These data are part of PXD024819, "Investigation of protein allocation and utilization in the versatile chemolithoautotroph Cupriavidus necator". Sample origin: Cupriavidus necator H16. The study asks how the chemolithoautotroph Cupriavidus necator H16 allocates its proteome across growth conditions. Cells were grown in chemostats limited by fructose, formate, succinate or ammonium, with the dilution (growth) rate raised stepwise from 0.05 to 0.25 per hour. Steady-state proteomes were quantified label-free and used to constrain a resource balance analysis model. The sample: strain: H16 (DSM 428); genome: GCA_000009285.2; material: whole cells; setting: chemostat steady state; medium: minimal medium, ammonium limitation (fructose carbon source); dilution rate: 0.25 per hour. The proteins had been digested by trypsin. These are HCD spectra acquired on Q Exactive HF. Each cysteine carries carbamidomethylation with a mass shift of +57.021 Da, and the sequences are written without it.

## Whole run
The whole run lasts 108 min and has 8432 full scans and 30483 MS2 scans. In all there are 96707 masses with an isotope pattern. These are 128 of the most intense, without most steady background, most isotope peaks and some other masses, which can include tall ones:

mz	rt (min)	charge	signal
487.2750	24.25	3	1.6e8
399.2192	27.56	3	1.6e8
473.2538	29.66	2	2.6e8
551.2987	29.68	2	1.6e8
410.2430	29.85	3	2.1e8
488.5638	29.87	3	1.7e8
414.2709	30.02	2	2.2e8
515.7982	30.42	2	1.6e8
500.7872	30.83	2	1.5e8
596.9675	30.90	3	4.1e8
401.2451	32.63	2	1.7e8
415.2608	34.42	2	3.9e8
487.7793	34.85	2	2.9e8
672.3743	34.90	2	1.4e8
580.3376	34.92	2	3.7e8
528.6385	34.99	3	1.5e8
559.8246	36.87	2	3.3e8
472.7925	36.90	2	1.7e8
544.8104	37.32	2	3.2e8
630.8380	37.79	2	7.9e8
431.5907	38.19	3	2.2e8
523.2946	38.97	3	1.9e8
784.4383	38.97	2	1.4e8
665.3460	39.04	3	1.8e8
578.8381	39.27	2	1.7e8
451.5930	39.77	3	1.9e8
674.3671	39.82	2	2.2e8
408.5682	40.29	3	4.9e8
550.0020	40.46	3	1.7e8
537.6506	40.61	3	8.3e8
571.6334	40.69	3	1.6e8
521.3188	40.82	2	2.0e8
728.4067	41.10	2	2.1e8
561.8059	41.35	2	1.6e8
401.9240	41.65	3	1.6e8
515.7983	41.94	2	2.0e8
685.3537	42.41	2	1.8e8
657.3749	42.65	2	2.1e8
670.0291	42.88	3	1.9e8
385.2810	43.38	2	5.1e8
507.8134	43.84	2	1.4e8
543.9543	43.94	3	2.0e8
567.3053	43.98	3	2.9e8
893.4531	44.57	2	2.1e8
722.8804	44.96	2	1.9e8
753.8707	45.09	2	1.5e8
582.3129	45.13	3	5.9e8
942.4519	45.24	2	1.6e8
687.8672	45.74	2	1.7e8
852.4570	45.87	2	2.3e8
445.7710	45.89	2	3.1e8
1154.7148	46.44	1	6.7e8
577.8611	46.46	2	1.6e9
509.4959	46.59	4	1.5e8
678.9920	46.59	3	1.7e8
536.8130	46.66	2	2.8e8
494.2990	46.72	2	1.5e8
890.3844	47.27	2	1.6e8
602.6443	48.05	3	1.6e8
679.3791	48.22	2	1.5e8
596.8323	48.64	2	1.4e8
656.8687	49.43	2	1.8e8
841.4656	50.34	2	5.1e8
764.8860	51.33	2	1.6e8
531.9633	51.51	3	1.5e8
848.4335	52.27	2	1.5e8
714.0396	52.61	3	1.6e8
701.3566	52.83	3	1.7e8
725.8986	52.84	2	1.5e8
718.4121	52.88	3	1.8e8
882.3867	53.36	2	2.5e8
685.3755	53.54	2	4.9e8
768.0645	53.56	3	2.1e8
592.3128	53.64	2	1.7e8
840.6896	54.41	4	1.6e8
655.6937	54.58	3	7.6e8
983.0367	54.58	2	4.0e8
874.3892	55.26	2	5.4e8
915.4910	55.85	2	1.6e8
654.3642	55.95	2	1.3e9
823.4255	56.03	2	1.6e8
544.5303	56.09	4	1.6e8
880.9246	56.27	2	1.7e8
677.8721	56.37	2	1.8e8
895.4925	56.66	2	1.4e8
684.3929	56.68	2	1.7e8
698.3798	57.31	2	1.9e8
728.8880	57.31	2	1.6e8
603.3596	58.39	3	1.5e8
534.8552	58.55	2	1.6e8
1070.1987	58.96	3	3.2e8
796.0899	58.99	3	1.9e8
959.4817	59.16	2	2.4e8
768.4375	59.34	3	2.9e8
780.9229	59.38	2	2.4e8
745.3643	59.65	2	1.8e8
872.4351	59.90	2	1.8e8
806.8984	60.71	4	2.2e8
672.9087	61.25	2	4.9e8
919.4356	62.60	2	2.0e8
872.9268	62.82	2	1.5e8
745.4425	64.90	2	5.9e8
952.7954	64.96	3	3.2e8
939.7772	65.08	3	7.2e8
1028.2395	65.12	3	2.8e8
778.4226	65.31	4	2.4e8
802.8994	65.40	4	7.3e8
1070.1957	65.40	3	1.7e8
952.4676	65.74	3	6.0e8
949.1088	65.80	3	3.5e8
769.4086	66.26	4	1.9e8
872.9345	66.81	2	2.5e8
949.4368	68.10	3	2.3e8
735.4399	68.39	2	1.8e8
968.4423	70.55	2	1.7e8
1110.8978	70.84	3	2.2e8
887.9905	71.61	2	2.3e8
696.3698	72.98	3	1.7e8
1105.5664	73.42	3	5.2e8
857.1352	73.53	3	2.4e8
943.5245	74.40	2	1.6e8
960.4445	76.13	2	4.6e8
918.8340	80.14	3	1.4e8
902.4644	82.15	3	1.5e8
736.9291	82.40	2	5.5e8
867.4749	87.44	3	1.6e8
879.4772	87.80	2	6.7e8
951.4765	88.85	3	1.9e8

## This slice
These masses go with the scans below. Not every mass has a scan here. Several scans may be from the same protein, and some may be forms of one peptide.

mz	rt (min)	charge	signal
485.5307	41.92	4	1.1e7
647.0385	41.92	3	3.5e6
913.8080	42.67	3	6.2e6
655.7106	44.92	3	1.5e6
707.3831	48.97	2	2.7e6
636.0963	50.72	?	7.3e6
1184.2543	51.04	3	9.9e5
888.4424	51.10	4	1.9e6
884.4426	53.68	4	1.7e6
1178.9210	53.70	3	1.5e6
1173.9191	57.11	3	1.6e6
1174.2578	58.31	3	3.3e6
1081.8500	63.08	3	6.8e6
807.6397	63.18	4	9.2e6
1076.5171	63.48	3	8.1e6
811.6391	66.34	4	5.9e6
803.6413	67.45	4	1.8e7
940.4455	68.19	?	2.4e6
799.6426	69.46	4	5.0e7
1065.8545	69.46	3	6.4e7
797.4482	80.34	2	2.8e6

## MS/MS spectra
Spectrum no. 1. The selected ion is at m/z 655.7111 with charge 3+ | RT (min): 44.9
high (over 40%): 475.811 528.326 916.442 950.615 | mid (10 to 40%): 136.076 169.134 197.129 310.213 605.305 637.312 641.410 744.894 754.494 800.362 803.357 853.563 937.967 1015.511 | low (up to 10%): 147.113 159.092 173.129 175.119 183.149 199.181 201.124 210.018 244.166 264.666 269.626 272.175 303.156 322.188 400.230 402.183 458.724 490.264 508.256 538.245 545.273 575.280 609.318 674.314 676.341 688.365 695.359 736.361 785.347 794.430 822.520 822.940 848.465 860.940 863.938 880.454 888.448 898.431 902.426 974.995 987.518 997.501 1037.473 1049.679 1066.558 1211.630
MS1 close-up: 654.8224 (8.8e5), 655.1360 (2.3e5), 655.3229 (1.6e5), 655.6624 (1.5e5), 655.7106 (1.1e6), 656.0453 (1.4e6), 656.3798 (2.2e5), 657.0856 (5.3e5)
Marked peaks:
| m/z | ion |
|---|---|
| 147.113 | y1 |
| 528.326 | y4 |
| 264.666 | y4++ |
| 641.410 | y5 |
| 754.494 | y6 |
| 853.563 | y7 |
| 950.615 | y8 |
| 475.811 | y8++ |
| 1049.679 | y9 |
| 545.273 | b5 |
| 674.314 | b6 |
| 803.357 | b7 |
| 402.183 | b7++ |
| 916.442 | b8 |
| 458.724 | b8++ |
| 1015.511 | b9 |
| 508.256 | b9++ |
| 1211.630 | b11 |
| 785.347 | b7-H2O |
| 898.431 | b8-H2O |
| 997.501 | b9-H2O |
| 888.448 | a8 |
| 987.518 | a9 |
| 169.134 | int VP-CO |
| 197.129 | int VP |
| 310.213 | int IVP |
Best match: (+26.02)-AGKFDEEIVPVLIPQRK (tentative)

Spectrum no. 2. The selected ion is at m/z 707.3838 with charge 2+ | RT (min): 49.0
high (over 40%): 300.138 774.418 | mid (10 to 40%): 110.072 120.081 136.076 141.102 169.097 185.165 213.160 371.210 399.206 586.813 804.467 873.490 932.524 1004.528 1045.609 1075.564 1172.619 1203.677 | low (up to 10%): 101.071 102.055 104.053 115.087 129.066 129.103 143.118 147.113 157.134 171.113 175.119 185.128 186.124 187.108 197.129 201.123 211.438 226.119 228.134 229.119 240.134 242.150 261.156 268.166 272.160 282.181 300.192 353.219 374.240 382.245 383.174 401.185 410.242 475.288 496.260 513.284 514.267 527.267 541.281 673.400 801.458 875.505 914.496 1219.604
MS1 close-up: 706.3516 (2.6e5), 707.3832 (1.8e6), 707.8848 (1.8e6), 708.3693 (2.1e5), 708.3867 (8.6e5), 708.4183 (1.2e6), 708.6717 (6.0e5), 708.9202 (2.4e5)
Marked peaks:
| m/z | ion |
|---|---|
| 147.113 | y1 |
| 261.156 | y2 |
| 374.240 | y3 |
| 475.288 | y4 |
| 774.418 | y7 |
| 873.490 | y8 |
| 1004.528 | y9 |
| 1075.564 | y10 |
| 1172.619 | y11 |
| 586.813 | y11++ |
| 129.066 | b2 |
| 242.150 | b3 |
| 410.242 | b5 |
| 541.281 | b6 |
| 129.103 | y1-H2O |
| 101.071 | a2 |
| 382.245 | a5 |
| 513.284 | a6 |
| 268.166 | int GLP |
| 282.181 | int LPA |
| 300.138 | int PAM |
| 399.206 | int PAMV |
| 401.185 | int PAMT |
| 496.260 | int PAMVP |
| 514.267 | int PAMTI |
| 104.053 | immonium M |
Best match: AGLPAMVPAMTINK (confident)

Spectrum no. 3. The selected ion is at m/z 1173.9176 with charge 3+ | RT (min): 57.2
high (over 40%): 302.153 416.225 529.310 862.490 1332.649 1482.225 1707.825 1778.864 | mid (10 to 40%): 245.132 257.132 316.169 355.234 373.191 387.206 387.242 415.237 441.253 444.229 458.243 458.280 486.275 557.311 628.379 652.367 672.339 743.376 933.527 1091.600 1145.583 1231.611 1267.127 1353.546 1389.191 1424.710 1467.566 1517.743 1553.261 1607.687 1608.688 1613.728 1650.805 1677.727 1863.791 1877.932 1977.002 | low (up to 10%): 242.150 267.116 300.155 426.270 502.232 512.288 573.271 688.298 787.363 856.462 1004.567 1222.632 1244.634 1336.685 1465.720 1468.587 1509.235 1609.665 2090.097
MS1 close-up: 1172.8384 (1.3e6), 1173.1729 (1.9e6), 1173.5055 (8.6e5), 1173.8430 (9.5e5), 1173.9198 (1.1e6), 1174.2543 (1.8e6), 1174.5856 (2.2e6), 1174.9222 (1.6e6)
Marked peaks:
| m/z | ion |
|---|---|
| 416.225 | y4 |
| 529.310 | y5 |
| 628.379 | y6 |
| 862.490 | y8 |
| 933.527 | y9 |
| 1004.567 | y10 |
| 1091.600 | y11 |
| 1222.632 | y12 |
| 1336.685 | y13 |
| 1465.720 | y14 |
| 1650.805 | y16 |
| 1707.825 | y17 |
| 1778.864 | y18 |
| 1877.932 | y19 |
| 1977.002 | y20 |
| 2090.097 | y21 |
| 1145.583 | y23++ |
| 1231.611 | y25++ |
| 1267.127 | y26++ |
| 1332.649 | y27++ |
| 1389.191 | y28++ |
| 1424.710 | y29++ |
| 1482.225 | y30++ |
| 1517.743 | y31++ |
| 1553.261 | y32++ |
| 302.153 | b3 |
| 415.237 | b4 |
| 486.275 | b5 |
| 557.311 | b6 |
| 672.339 | b7 |
| 743.376 | b8 |
| 856.462 | b9 |
| 512.288 | y5-NH3 |
| 1509.235 | y31-NH3++ |
| 387.242 | a4 |
| 458.280 | a5 |
| 245.132 | int ML |
| 300.155 | int N(+0.98)AI |
| 316.169 | int MLA |
| 373.191 | int IMAG |
| 387.206 | int MLAA |
Best match: AVMLAAN(+0.98)AIMAGDAEIVVAGGQENMSAAPHVLPGSR (confident)

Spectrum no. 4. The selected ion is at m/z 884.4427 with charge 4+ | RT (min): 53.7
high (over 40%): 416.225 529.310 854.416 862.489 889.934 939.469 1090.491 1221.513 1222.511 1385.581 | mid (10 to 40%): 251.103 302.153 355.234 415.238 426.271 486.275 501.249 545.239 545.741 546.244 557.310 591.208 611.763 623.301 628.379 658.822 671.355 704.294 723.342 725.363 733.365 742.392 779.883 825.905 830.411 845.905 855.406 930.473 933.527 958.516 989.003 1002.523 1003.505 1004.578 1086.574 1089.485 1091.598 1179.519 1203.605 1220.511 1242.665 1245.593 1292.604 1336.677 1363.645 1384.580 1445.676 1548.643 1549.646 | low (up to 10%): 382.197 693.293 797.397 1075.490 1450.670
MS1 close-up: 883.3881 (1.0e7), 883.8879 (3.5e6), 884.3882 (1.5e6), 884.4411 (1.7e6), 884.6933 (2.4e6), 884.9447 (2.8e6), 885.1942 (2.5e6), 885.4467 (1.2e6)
Compared with scan 3, the neutral mass is about 15.01 Da heavier. The peaks in common include scan 3's b6, y4, y5, y6, y8, y9, y11 and y13.
Marked peaks:
| m/z | ion |
|---|---|
| 416.225 | y4 |
| 529.310 | y5 |
| 628.379 | y6 |
| 862.489 | y8 |
| 933.527 | y9 |
| 1091.598 | y11 |
| 1336.677 | y13 |
| 733.365 | y14++ |
| 797.397 | y15++ |
| 825.905 | y16++ |
| 854.416 | y17++ |
| 889.934 | y18++ |
| 939.469 | y19++ |
| 989.003 | y20++ |
| 302.153 | b3 |
| 415.238 | b4 |
| 486.275 | b5 |
| 557.310 | b6 |
| 671.355 | b7 |
| 742.392 | b8 |
| 1245.593 | b13 |
| 1445.676 | b15 |
| 845.905 | y17-NH3++ |
| 725.363 | b8-NH3 |
Best match: AVMLAANAIM(+15.99)AGDAEIVVAGGQENMSAAPHVLPGSR (confident)

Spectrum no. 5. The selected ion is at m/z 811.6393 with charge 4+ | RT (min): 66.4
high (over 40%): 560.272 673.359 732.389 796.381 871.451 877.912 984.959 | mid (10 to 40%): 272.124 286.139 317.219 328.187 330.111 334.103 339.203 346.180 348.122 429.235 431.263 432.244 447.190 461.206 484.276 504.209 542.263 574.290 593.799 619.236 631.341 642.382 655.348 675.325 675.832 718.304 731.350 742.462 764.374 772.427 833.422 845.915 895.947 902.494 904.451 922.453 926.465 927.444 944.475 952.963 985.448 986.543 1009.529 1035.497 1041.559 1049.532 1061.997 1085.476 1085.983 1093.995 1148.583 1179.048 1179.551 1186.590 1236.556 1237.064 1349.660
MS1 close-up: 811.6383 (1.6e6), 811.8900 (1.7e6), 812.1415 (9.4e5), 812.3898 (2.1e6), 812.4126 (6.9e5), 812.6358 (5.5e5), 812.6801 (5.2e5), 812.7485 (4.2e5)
Marked peaks:
| m/z | ion |
|---|---|
| 317.219 | y3 |
| 431.263 | y4 |
| 631.341 | y6 |
| 732.389 | y7 |
| 902.494 | y9 |
| 1049.532 | y10 |
| 1186.590 | y11 |
| 593.799 | y11++ |
| 1349.660 | y12 |
| 675.325 | y12++ |
| 796.381 | y14++ |
| 877.912 | y15++ |
| 927.444 | y16++ |
| 984.959 | y17++ |
| 1093.995 | y18++ |
| 1179.048 | y20++ |
| 1236.556 | y21++ |
| 328.187 | b3 |
| 429.235 | b4 |
| 560.272 | b5 |
| 673.359 | b6 |
| 772.427 | b7 |
| 944.475 | b9 |
| 845.915 | y15-CH4SO++ |
| 952.963 | y17-CH4SO++ |
| 1061.997 | y18-CH4SO++ |
| 1085.476 | y18-NH3++ |
| 542.263 | b5-H2O |
| 655.348 | b6-H2O |
| 926.465 | b9-H2O |
| 272.124 | int VDG |
| 286.139 | int DGL |
| 330.111 | int DTM-H2O |
| 334.103 | int W(+31.99)D |
| 346.180 | int TMI |
| 348.122 | int DTM |
| 447.190 | int LW(+31.99)D |
| 461.206 | int DTMI |
| 504.209 | int DGLW(+31.99) |
| 675.832 | y12++ iso1 |
| 1085.983 | y18-NH3++ iso1 |
| 1179.551 | y20++ iso1 |
| 1237.064 | y21++ iso1 |
Best match: LVDTMIVDGLW(+31.99)DVYNQYHM(+15.99)GITAENVAK (tentative); LVDTMLVDGLW(+31.99)DVYNQYHM(+15.99)GITAENVAK (tentative)

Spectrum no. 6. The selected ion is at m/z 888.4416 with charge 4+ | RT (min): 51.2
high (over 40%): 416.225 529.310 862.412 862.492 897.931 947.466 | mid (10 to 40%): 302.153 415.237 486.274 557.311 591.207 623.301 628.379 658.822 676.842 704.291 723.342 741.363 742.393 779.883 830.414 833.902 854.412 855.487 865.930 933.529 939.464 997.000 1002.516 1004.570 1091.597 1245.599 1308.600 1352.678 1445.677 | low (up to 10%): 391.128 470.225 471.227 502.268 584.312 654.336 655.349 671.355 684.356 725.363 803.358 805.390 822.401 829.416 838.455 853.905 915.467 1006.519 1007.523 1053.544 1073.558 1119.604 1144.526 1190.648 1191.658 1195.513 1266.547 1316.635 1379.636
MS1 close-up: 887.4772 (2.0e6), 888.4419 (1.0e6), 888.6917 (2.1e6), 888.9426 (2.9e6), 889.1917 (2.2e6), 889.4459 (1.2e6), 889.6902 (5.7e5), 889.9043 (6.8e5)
Compared with scan 4, the neutral mass is about 16.00 Da heavier. The peaks in common include scan 4's b13, b15, y4, y5, y6, y8, y9 and y11. Shifted by that mass, divided by the ion's charge: scan 4's y13 to 1352.678, y14++ to 741.363, y15++ to 805.390, y16++ to 833.902, y17++ to 862.412.
Marked peaks:
| m/z | ion |
|---|---|
| 416.225 | y4 |
| 529.310 | y5 |
| 628.379 | y6 |
| 862.492 | y8 |
| 933.529 | y9 |
| 1004.570 | y10 |
| 1091.597 | y11 |
| 1352.678 | y13 |
| 676.842 | y13++ |
| 741.363 | y14++ |
| 805.390 | y15++ |
| 833.902 | y16++ |
| 862.412 | y17++ |
| 897.931 | y18++ |
| 947.466 | y19++ |
| 997.000 | y20++ |
| 1053.544 | y21++ |
| 302.153 | b3 |
| 415.237 | b4 |
| 486.274 | b5 |
| 557.311 | b6 |
| 671.355 | b7 |
| 742.393 | b8 |
| 1002.516 | b10 |
| 1073.558 | b11 |
| 1245.599 | b13 |
| 1316.635 | b14 |
| 1445.677 | b15 |
| 830.414 | y17-CH4SO++ |
| 853.905 | y17-NH3++ |
| 865.930 | y18-CH4SO++ |
| 915.467 | y19-CH4SO++ |
| 725.363 | b8-NH3 |
| 838.455 | b9-NH3 |
| 391.128 | int ENM(+15.99) |
Best match: AVMLAANAIM(+15.99)AGDAEIVVAGGQENM(+15.99)SAAPHVLPGSR (confident)

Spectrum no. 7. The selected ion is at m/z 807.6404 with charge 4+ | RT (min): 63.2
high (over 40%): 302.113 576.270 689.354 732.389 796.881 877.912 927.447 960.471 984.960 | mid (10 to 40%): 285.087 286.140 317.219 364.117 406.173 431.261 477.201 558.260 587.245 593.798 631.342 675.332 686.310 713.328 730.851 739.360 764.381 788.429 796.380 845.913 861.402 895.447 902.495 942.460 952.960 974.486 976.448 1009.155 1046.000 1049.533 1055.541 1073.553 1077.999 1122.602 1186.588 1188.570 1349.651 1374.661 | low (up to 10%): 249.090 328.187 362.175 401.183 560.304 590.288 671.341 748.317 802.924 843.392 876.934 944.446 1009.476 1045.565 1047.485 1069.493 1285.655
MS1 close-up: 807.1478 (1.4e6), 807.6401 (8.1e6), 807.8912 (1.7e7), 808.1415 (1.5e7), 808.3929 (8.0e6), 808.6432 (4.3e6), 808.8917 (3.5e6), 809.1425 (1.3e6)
Marked peaks:
| m/z | ion |
|---|---|
| 317.219 | y3 |
| 431.261 | y4 |
| 560.304 | y5 |
| 631.342 | y6 |
| 732.389 | y7 |
| 902.495 | y9 |
| 1049.533 | y10 |
| 1186.588 | y11 |
| 593.798 | y11++ |
| 1349.651 | y12 |
| 675.332 | y12++ |
| 739.360 | y13++ |
| 796.380 | y14++ |
| 877.912 | y15++ |
| 927.447 | y16++ |
| 984.960 | y17++ |
| 1077.999 | y18++ |
| 328.187 | b3 |
| 576.270 | b5 |
| 689.354 | b6 |
| 788.429 | b7 |
| 960.471 | b9 |
| 1073.553 | b10 |
| 1374.661 | b12 |
| 1285.655 | y12-CH4SO |
| 730.851 | y13-NH3++ |
| 764.381 | y14-CH4SO++ |
| 845.913 | y15-CH4SO++ |
| 895.447 | y16-CH4SO++ |
| 952.960 | y17-CH4SO++ |
| 976.448 | y17-NH3++ |
| 1046.000 | y18-CH4SO++ |
| 1069.493 | y18-NH3++ |
| 558.260 | b5-H2O |
| 671.341 | b6-H2O |
| 942.460 | b9-H2O |
| 1055.541 | b10-H2O |
| 1045.565 | a10 |
| 249.090 | int TM(+15.99) |
| 286.140 | int DGL |
| 302.113 | int WD |
| 362.175 | int TM(+15.99)I |
| 364.117 | int DTM(+15.99) |
| 401.183 | int WDV |
| 406.173 | int YNQ |
| 477.201 | int DTM(+15.99)I |
| 796.881 | y14++ iso1 |
Best match: LVDTM(+15.99)IVDGLWDVYNQYHM(+15.99)GITAENVAK (tentative); LVDTM(+15.99)LVDGLWDVYNQYHM(+15.99)GITAENVAK (tentative)

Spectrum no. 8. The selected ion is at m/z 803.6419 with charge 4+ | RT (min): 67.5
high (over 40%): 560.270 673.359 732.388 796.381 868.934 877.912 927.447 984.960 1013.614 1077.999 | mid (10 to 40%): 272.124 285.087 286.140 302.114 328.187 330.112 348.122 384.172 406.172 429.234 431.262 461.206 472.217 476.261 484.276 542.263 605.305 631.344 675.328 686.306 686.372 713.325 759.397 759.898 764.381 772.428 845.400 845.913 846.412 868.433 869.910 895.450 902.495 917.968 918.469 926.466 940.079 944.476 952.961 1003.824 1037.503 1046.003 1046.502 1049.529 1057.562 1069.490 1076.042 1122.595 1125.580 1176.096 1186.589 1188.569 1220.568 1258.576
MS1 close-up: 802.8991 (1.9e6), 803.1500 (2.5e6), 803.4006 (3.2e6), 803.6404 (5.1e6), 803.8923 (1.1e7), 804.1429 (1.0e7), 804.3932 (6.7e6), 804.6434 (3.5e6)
Marked peaks:
| m/z | ion |
|---|---|
| 431.262 | y4 |
| 631.344 | y6 |
| 732.388 | y7 |
| 902.495 | y9 |
| 1049.529 | y10 |
| 1186.589 | y11 |
| 675.328 | y12++ |
| 796.381 | y14++ |
| 877.912 | y15++ |
| 927.447 | y16++ |
| 984.960 | y17++ |
| 1077.999 | y18++ |
| 1220.568 | y21++ |
| 328.187 | b3 |
| 429.234 | b4 |
| 560.270 | b5 |
| 673.359 | b6 |
| 772.428 | b7 |
| 944.476 | b9 |
| 1057.562 | b10 |
| 1122.595 | y11-CH4SO |
| 764.381 | y14-CH4SO++ |
| 845.913 | y15-CH4SO++ |
| 895.450 | y16-CH4SO++ |
| 952.961 | y17-CH4SO++ |
| 1046.003 | y18-CH4SO++ |
| 1069.490 | y18-NH3++ |
| 1188.569 | y21-CH4SO++ |
| 542.263 | b5-H2O |
| 926.466 | b9-H2O |
| 272.124 | int VDG |
| 286.140 | int DGL |
| 302.114 | int WD |
| 330.112 | int DTM-H2O |
| 348.122 | int DTM |
| 406.172 | int YNQ |
| 461.206 | int DTMI |
| 472.217 | int DGLW |
| 846.412 | y15-CH4SO++ iso1 |
| 1046.502 | y18-CH4SO++ iso1 |
Best match: LVDTMIVDGLWDVYNQYHM(+15.99)GITAENVAK (tentative); LVDTMLVDGLWDVYNQYHM(+15.99)GITAENVAK (tentative)

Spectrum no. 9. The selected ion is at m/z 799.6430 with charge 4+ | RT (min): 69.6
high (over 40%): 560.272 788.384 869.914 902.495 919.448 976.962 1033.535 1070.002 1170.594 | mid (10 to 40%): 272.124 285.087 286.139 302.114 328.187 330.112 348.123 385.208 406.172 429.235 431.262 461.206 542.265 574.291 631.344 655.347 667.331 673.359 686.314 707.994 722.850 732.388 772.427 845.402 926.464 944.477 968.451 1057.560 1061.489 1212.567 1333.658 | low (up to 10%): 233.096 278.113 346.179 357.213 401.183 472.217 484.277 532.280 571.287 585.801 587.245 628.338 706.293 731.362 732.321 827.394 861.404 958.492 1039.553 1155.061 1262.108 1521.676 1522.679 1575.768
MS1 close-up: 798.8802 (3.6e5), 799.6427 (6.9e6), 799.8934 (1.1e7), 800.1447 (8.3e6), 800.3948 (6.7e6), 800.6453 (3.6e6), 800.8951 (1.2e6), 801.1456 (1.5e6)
Marked peaks:
| m/z | ion |
|---|---|
| 431.262 | y4 |
| 631.344 | y6 |
| 732.388 | y7 |
| 902.495 | y9 |
| 1033.535 | y10 |
| 1170.594 | y11 |
| 585.801 | y11++ |
| 1333.658 | y12 |
| 667.331 | y12++ |
| 731.362 | y13++ |
| 1575.768 | y14 |
| 788.384 | y14++ |
| 869.914 | y15++ |
| 919.448 | y16++ |
| 976.962 | y17++ |
| 1070.002 | y18++ |
| 1155.061 | y20++ |
| 1212.567 | y21++ |
| 1262.108 | y22++ |
| 328.187 | b3 |
| 429.235 | b4 |
| 560.272 | b5 |
| 673.359 | b6 |
| 772.427 | b7 |
| 944.477 | b9 |
| 1057.560 | b10 |
| 722.850 | y13-NH3++ |
| 861.404 | y15-NH3++ |
| 968.451 | y17-NH3++ |
| 1061.489 | y18-NH3++ |
| 542.265 | b5-H2O |
| 655.347 | b6-H2O |
| 926.464 | b9-H2O |
| 1039.553 | b10-H2O |
| 532.280 | a5 |
| 233.096 | int TM |
| 272.124 | int VDG |
| 278.113 | int YN |
| 286.139 | int DGL |
| 302.114 | int WD |
| 330.112 | int DTM-H2O |
| 346.179 | int TMI |
| 348.123 | int DTM |
| 385.208 | int IVDG |
| 401.183 | int WDV |
| 406.172 | int YNQ |
| 461.206 | int DTMI |
| 472.217 | int DGLW |
Best match: LVDTMIVDGLWDVYNQYHMGITAENVAK (tentative); LVDTMLVDGLWDVYNQYHMGITAENVAK (tentative)

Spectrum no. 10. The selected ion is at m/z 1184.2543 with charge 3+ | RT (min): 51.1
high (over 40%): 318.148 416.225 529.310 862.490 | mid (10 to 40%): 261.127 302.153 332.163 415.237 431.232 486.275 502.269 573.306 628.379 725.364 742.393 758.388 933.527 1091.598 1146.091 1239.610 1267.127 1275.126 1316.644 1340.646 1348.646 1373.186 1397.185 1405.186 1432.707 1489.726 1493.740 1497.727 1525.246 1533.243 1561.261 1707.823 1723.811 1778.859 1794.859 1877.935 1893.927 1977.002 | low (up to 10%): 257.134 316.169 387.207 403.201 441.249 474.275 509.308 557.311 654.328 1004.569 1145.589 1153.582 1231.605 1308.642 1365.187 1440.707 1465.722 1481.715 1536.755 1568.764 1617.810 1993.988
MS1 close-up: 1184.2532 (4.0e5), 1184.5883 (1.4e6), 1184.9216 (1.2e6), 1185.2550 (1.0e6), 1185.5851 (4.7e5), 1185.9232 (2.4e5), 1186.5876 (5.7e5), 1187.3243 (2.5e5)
Same neutral mass as scan 6, in a different charge state and at about the same time. Recurring here: scan 6's b14, y4, y5, y6, y8, y9, y10 and y11.
Marked peaks:
| m/z | ion |
|---|---|
| 416.225 | y4 |
| 529.310 | y5 |
| 628.379 | y6 |
| 862.490 | y8 |
| 933.527 | y9 |
| 1004.569 | y10 |
| 1091.598 | y11 |
| 1481.715 | y14 |
| 1723.811 | y17 |
| 1794.859 | y18 |
| 1893.927 | y19 |
| 1153.582 | y23++ |
| 1239.610 | y25++ |
| 1275.126 | y26++ |
| 1348.646 | y27++ |
| 1405.186 | y28++ |
| 1440.707 | y29++ |
| 1497.727 | y30++ |
| 1533.243 | y31++ |
| 1568.764 | y32++ |
| 302.153 | b3 |
| 415.237 | b4 |
| 486.275 | b5 |
| 557.311 | b6 |
| 742.393 | b8 |
| 1316.644 | b14 |
| 1373.186 | y28-CH4SO++ |
| 1465.722 | y30-CH4SO++ |
| 1536.755 | y32-CH4SO++ |
| 654.328 | b7-NH3 |
| 725.364 | b8-NH3 |
| 261.127 | int IM(+15.99) |
| 316.169 | int MLA |
| 332.163 | int AIM(+15.99) |
| 387.207 | int MLAA |
| 403.201 | int AIM(+15.99)A |
Best match: AVMLAANAIM(+15.99)AGDAEIVVAGGQENM(+15.99)SAAPHVLPGSR (confident)

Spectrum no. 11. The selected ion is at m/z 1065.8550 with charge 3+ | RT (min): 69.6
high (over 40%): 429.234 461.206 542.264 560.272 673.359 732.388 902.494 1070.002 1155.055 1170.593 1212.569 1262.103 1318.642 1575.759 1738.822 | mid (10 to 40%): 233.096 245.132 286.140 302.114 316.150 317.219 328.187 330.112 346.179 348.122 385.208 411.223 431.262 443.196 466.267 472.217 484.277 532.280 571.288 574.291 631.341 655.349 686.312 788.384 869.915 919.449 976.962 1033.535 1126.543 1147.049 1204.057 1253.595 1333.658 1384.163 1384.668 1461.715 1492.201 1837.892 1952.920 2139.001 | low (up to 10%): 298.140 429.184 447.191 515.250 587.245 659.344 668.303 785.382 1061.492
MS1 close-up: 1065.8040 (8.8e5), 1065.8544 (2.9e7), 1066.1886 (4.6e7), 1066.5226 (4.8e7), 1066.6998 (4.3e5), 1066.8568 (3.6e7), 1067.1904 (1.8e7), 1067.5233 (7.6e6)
Marked peaks:
| m/z | ion |
|---|---|
| 317.219 | y3 |
| 431.262 | y4 |
| 631.341 | y6 |
| 732.388 | y7 |
| 902.494 | y9 |
| 1033.535 | y10 |
| 1170.593 | y11 |
| 1333.658 | y12 |
| 1461.715 | y13 |
| 1575.759 | y14 |
| 788.384 | y14++ |
| 1738.822 | y15 |
| 869.915 | y15++ |
| 1837.892 | y16 |
| 919.449 | y16++ |
| 1952.920 | y17 |
| 976.962 | y17++ |
| 2139.001 | y18 |
| 1070.002 | y18++ |
| 1126.543 | y19++ |
| 1155.055 | y20++ |
| 1212.569 | y21++ |
| 1262.103 | y22++ |
| 1384.163 | y24++ |
| 1492.201 | y26++ |
| 328.187 | b3 |
| 429.234 | b4 |
| 560.272 | b5 |
| 673.359 | b6 |
| 1061.492 | y18-NH3++ |
| 1204.057 | y21-NH3++ |
| 1253.595 | y22-NH3++ |
| 411.223 | b4-H2O |
| 542.264 | b5-H2O |
| 655.349 | b6-H2O |
| 532.280 | a5 |
| 233.096 | int TM |
| 245.132 | int MI |
| 286.140 | int DGL |
| 298.140 | int VDT-H2O |
| 302.114 | int WD |
| 316.150 | int VDT |
| 330.112 | int DTM-H2O |
| 346.179 | int TMI |
| 348.122 | int DTM |
| 385.208 | int IVDG |
| 447.191 | int VDTM |
| 461.206 | int DTMI |
| 472.217 | int DGLW |
| 1384.668 | y24++ iso1 |
Best match: LVDTMIVDGLWDVYNQYHMGITAENVAK (tentative); LVDTMLVDGLWDVYNQYHMGITAENVAK (tentative)

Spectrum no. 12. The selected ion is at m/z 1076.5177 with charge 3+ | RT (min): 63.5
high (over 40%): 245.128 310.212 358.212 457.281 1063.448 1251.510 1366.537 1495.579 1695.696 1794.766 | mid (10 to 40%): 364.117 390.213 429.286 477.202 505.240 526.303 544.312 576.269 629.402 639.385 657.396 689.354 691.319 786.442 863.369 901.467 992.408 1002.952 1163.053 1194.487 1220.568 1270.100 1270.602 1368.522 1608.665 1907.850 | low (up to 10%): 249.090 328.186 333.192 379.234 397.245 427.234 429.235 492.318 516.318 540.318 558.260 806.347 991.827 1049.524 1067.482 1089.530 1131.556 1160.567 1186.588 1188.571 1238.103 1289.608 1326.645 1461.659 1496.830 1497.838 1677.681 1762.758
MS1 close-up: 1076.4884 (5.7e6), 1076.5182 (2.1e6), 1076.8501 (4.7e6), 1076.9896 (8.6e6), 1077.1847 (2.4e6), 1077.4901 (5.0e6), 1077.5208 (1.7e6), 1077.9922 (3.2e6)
Marked peaks:
| m/z | ion |
|---|---|
| 1049.524 | y10 |
| 1186.588 | y11 |
| 1163.053 | y20++ |
| 1220.568 | y21++ |
| 1270.100 | y22++ |
| 1326.645 | y23++ |
| 328.186 | b3 |
| 429.235 | b4 |
| 576.269 | b5 |
| 689.354 | b6 |
| 1188.571 | y21-CH4SO++ |
| 1238.103 | y22-CH4SO++ |
| 558.260 | b5-H2O |
| 1270.602 | y22++ iso1 |
Best match: LVDTM(+15.99)IVDGLWDVYNQYHM(+15.99)GITAENVAK (tentative); LVDTM(+15.99)LVDGLWDVYNQYHM(+15.99)GITAENVAK (tentative)
Likely interfering peptide: FPIVSIEDGMAEGDWDGWK/2 at m/z 1076.49, with b2 245.128, y2 333.192, b3 358.212, y3 390.213, b4 457.281, y4 505.240, b5 544.312, b6 657.396, y5 691.319, b7 786.442, y6 806.347, y7 863.369, b8 901.467, y8 992.408, y9 1063.448, b10 1089.530, b11 1160.567, y10 1194.487, y11 1251.510, b12 1289.608, y12 1366.537, b14 1461.659, y13 1495.579, y14 1608.665, y15 1695.696, b16 1762.758, y16 1794.766, y17 1907.850

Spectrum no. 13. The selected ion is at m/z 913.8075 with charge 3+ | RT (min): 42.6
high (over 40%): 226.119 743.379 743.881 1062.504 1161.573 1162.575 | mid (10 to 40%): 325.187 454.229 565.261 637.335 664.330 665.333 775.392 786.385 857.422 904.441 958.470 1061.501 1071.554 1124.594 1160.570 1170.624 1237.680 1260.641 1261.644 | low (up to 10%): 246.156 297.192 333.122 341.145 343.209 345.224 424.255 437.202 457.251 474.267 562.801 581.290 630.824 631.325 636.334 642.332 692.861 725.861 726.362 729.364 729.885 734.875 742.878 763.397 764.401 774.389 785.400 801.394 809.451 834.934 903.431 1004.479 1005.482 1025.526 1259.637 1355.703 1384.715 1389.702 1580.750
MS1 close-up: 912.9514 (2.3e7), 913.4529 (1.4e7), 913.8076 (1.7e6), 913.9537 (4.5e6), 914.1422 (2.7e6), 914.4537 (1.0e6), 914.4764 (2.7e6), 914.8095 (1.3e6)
Marked peaks:
| m/z | ion |
|---|---|
| 246.156 | y2 |
| 343.209 | y3 |
| 457.251 | y4 |
| 642.332 | y6 |
| 729.364 | y7 |
| 786.385 | y8 |
| 857.422 | y9 |
| 958.470 | y10 |
| 1071.554 | y11 |
| 1170.624 | y12 |
| 1355.703 | y14 |
| 809.451 | b8 |
| 1025.526 | b10 |
| 1124.594 | b11 |
| 562.801 | b11++ |
| 1237.680 | b12 |
| 1384.715 | b13 |
| 692.861 | b13++ |
| 785.400 | b15++ |
| 834.934 | b16++ |
| 333.122 | int M(+15.99)GQ |
| 454.229 | int PEQV |
Best match: AGVKPEQVSEVIM(+15.99)GQVLTAGSGQNPAR (confident)

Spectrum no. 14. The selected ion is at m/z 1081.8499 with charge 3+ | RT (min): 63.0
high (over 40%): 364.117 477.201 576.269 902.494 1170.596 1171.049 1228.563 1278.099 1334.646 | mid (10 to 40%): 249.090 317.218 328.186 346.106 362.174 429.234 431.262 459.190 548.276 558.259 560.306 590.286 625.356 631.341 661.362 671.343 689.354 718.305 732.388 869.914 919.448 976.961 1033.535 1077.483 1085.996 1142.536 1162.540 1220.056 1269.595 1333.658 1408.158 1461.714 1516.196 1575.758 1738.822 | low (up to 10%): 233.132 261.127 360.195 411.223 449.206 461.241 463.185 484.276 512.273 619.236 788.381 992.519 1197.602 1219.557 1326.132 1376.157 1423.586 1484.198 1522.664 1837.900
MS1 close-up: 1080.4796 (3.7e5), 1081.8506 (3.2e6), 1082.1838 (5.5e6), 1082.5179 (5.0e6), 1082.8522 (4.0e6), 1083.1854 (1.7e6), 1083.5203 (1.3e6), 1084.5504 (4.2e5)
Marked peaks:
| m/z | ion |
|---|---|
| 317.218 | y3 |
| 431.262 | y4 |
| 560.306 | y5 |
| 631.341 | y6 |
| 732.388 | y7 |
| 902.494 | y9 |
| 1033.535 | y10 |
| 1170.596 | y11 |
| 1333.658 | y12 |
| 1461.714 | y13 |
| 1575.758 | y14 |
| 788.381 | y14++ |
| 1738.822 | y15 |
| 869.914 | y15++ |
| 1837.900 | y16 |
| 919.448 | y16++ |
| 976.961 | y17++ |
| 1085.996 | y18++ |
| 1142.536 | y19++ |
| 1171.049 | y20++ |
| 1228.563 | y21++ |
| 1278.099 | y22++ |
| 1334.646 | y23++ |
| 1408.158 | y24++ |
| 1516.196 | y26++ |
| 328.186 | b3 |
| 429.234 | b4 |
| 576.269 | b5 |
| 689.354 | b6 |
| 1077.483 | y18-NH3++ |
| 1219.557 | y21-H2O++ |
| 1220.056 | y21-NH3++ |
| 1269.595 | y22-NH3++ |
| 1326.132 | y23-NH3++ |
| 1376.157 | y24-CH4SO++ |
| 1484.198 | y26-CH4SO++ |
| 411.223 | b4-H2O |
| 512.273 | b5-CH4SO |
| 558.259 | b5-H2O |
| 625.356 | b6-CH4SO |
| 671.343 | b6-H2O |
| 548.276 | a5 |
| 661.362 | a6 |
| 233.132 | int M(+15.99)I-CO |
| 249.090 | int TM(+15.99) |
| 261.127 | int M(+15.99)I |
| 346.106 | int DTM(+15.99)-H2O |
| 360.195 | int M(+15.99)IV |
| 362.174 | int TM(+15.99)I |
| 364.117 | int DTM(+15.99) |
| 461.241 | int TM(+15.99)IV |
| 463.185 | int VDTM(+15.99) |
| 477.201 | int DTM(+15.99)I |
Best match: LVDTM(+15.99)IVDGLW(+31.99)DVYNQYHMGITAENVAK (tentative); LVDTM(+15.99)LVDGLW(+31.99)DVYNQYHMGITAENVAK (tentative)

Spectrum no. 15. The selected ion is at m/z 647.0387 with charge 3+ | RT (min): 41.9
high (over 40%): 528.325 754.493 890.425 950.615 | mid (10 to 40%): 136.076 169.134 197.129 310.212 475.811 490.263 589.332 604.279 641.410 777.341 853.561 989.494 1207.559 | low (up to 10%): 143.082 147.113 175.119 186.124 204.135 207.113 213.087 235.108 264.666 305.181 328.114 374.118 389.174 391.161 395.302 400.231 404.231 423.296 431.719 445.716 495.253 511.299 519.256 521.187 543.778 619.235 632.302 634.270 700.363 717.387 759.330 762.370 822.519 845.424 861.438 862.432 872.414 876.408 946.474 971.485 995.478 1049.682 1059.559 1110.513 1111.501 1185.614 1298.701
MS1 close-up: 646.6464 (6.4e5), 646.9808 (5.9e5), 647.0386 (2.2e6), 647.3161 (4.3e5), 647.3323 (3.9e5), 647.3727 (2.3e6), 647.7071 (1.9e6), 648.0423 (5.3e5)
Marked peaks:
| m/z | ion |
|---|---|
| 147.113 | y1 |
| 528.325 | y4 |
| 264.666 | y4++ |
| 641.410 | y5 |
| 754.493 | y6 |
| 853.561 | y7 |
| 950.615 | y8 |
| 475.811 | y8++ |
| 1049.682 | y9 |
| 404.231 | b4 |
| 519.256 | b5 |
| 777.341 | b7 |
| 389.174 | b7++ |
| 890.425 | b8 |
| 445.716 | b8++ |
| 989.494 | b9 |
| 495.253 | b9++ |
| 543.778 | b10++ |
| 1185.614 | b11 |
| 1298.701 | b12 |
| 511.299 | y4-NH3 |
| 759.330 | b7-H2O |
| 872.414 | b8-H2O |
| 971.485 | b9-H2O |
| 862.432 | a8 |
| 169.134 | int VP-CO |
| 186.124 | int GK |
| 197.129 | int VP |
| 310.212 | int IVP |
| 374.118 | int DEE |
| 423.296 | int PVLI |
| 521.187 | int FDEE |
Best match: AGKFDEEIVPVLIPQRK (confident)

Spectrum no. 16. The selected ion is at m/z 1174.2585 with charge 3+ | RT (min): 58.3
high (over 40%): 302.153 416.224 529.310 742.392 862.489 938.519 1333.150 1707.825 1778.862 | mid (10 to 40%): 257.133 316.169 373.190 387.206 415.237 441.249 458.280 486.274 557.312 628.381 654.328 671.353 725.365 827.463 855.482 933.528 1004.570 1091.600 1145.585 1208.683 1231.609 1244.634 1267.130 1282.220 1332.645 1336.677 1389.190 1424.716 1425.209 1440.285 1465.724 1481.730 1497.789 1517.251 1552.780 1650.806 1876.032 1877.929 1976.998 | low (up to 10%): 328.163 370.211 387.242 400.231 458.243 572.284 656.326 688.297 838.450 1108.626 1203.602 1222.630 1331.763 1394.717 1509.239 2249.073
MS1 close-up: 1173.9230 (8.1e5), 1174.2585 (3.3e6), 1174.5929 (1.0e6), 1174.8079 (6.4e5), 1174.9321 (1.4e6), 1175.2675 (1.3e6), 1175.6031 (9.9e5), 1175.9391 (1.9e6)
Marked peaks:
| m/z | ion |
|---|---|
| 416.224 | y4 |
| 529.310 | y5 |
| 628.381 | y6 |
| 862.489 | y8 |
| 933.528 | y9 |
| 1004.570 | y10 |
| 1091.600 | y11 |
| 1222.630 | y12 |
| 1336.677 | y13 |
| 1465.724 | y14 |
| 1650.806 | y16 |
| 1707.825 | y17 |
| 1778.862 | y18 |
| 1877.929 | y19 |
| 1976.998 | y20 |
| 1145.585 | y23++ |
| 1231.609 | y25++ |
| 1267.130 | y26++ |
| 1332.645 | y27++ |
| 1389.190 | y28++ |
| 1424.716 | y29++ |
| 1481.730 | y30++ |
| 1517.251 | y31++ |
| 1552.780 | y32++ |
| 302.153 | b3 |
| 415.237 | b4 |
| 486.274 | b5 |
| 557.312 | b6 |
| 671.353 | b7 |
| 742.392 | b8 |
| 855.482 | b9 |
| 654.328 | b7-NH3 |
| 725.365 | b8-NH3 |
| 838.450 | b9-NH3 |
| 387.242 | a4 |
| 458.280 | a5 |
| 316.169 | int MLA |
| 328.163 | int AANA |
| 370.211 | int LAAN |
| 373.190 | int IMAG |
| 387.206 | int MLAA |
| 1333.150 | y27++ iso1 |
| 1425.209 | y29++ iso1 |
Best match: AVMLAANAIMAGDAEIVVAGGQENMSAAPHVLPGSR at M+2 (confident)

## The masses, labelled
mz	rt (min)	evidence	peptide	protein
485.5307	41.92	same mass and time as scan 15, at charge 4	AGKFDEEIVPVLIPQRK	phaA
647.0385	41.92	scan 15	AGKFDEEIVPVLIPQRK	phaA
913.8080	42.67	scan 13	AGVKPEQVSEVIM(+15.99)GQVLTAGSGQNPAR	phaA
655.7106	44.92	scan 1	(+26.02)-AGKFDEEIVPVLIPQRK (uncertain)	phaA, if the peptide is right
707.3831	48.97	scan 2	AGLPAMVPAMTINK	phaA
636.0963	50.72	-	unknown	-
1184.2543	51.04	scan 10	AVMLAANAIM(+15.99)AGDAEIVVAGGQENM(+15.99)SAAPHVLPGSR	phaA
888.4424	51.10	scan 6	AVMLAANAIM(+15.99)AGDAEIVVAGGQENM(+15.99)SAAPHVLPGSR	phaA
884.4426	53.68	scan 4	AVMLAANAIM(+15.99)AGDAEIVVAGGQENMSAAPHVLPGSR	phaA
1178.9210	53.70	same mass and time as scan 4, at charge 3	AVMLAANAIM(+15.99)AGDAEIVVAGGQENMSAAPHVLPGSR	phaA
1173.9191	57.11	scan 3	AVMLAAN(+0.98)AIMAGDAEIVVAGGQENMSAAPHVLPGSR	phaA
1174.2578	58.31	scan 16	AVMLAANAIMAGDAEIVVAGGQENMSAAPHVLPGSR at M+2	phaA
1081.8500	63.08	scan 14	LVDTM(+15.99)IVDGLW(+31.99)DVYNQYHMGITAENVAK (I or L uncertain)	phaA
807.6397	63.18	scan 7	LVDTM(+15.99)IVDGLWDVYNQYHM(+15.99)GITAENVAK (I or L uncertain)	phaA
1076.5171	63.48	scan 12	LVDTM(+15.99)IVDGLWDVYNQYHM(+15.99)GITAENVAK (I or L uncertain)	phaA
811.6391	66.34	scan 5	LVDTMIVDGLW(+31.99)DVYNQYHM(+15.99)GITAENVAK (I or L uncertain)	phaA
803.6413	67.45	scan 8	LVDTMIVDGLWDVYNQYHM(+15.99)GITAENVAK (I or L uncertain)	phaA
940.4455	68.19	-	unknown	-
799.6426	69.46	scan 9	LVDTMIVDGLWDVYNQYHMGITAENVAK (I or L uncertain)	phaA
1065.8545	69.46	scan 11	LVDTMIVDGLWDVYNQYHMGITAENVAK (I or L uncertain)	phaA
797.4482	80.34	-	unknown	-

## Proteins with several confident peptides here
- Scans 2, 3, 4, 5, 6, 7, 8, 9, 10, 11, 12, 13, 14, 15 and 16: 5 peptides of Acetyl-CoA acetyltransferase (phaA, P14611). These scans cover residues 41-67, 73-86, 94-129, 139-166 and 192-208 of its 393 residues. Scan 1 may belong here too.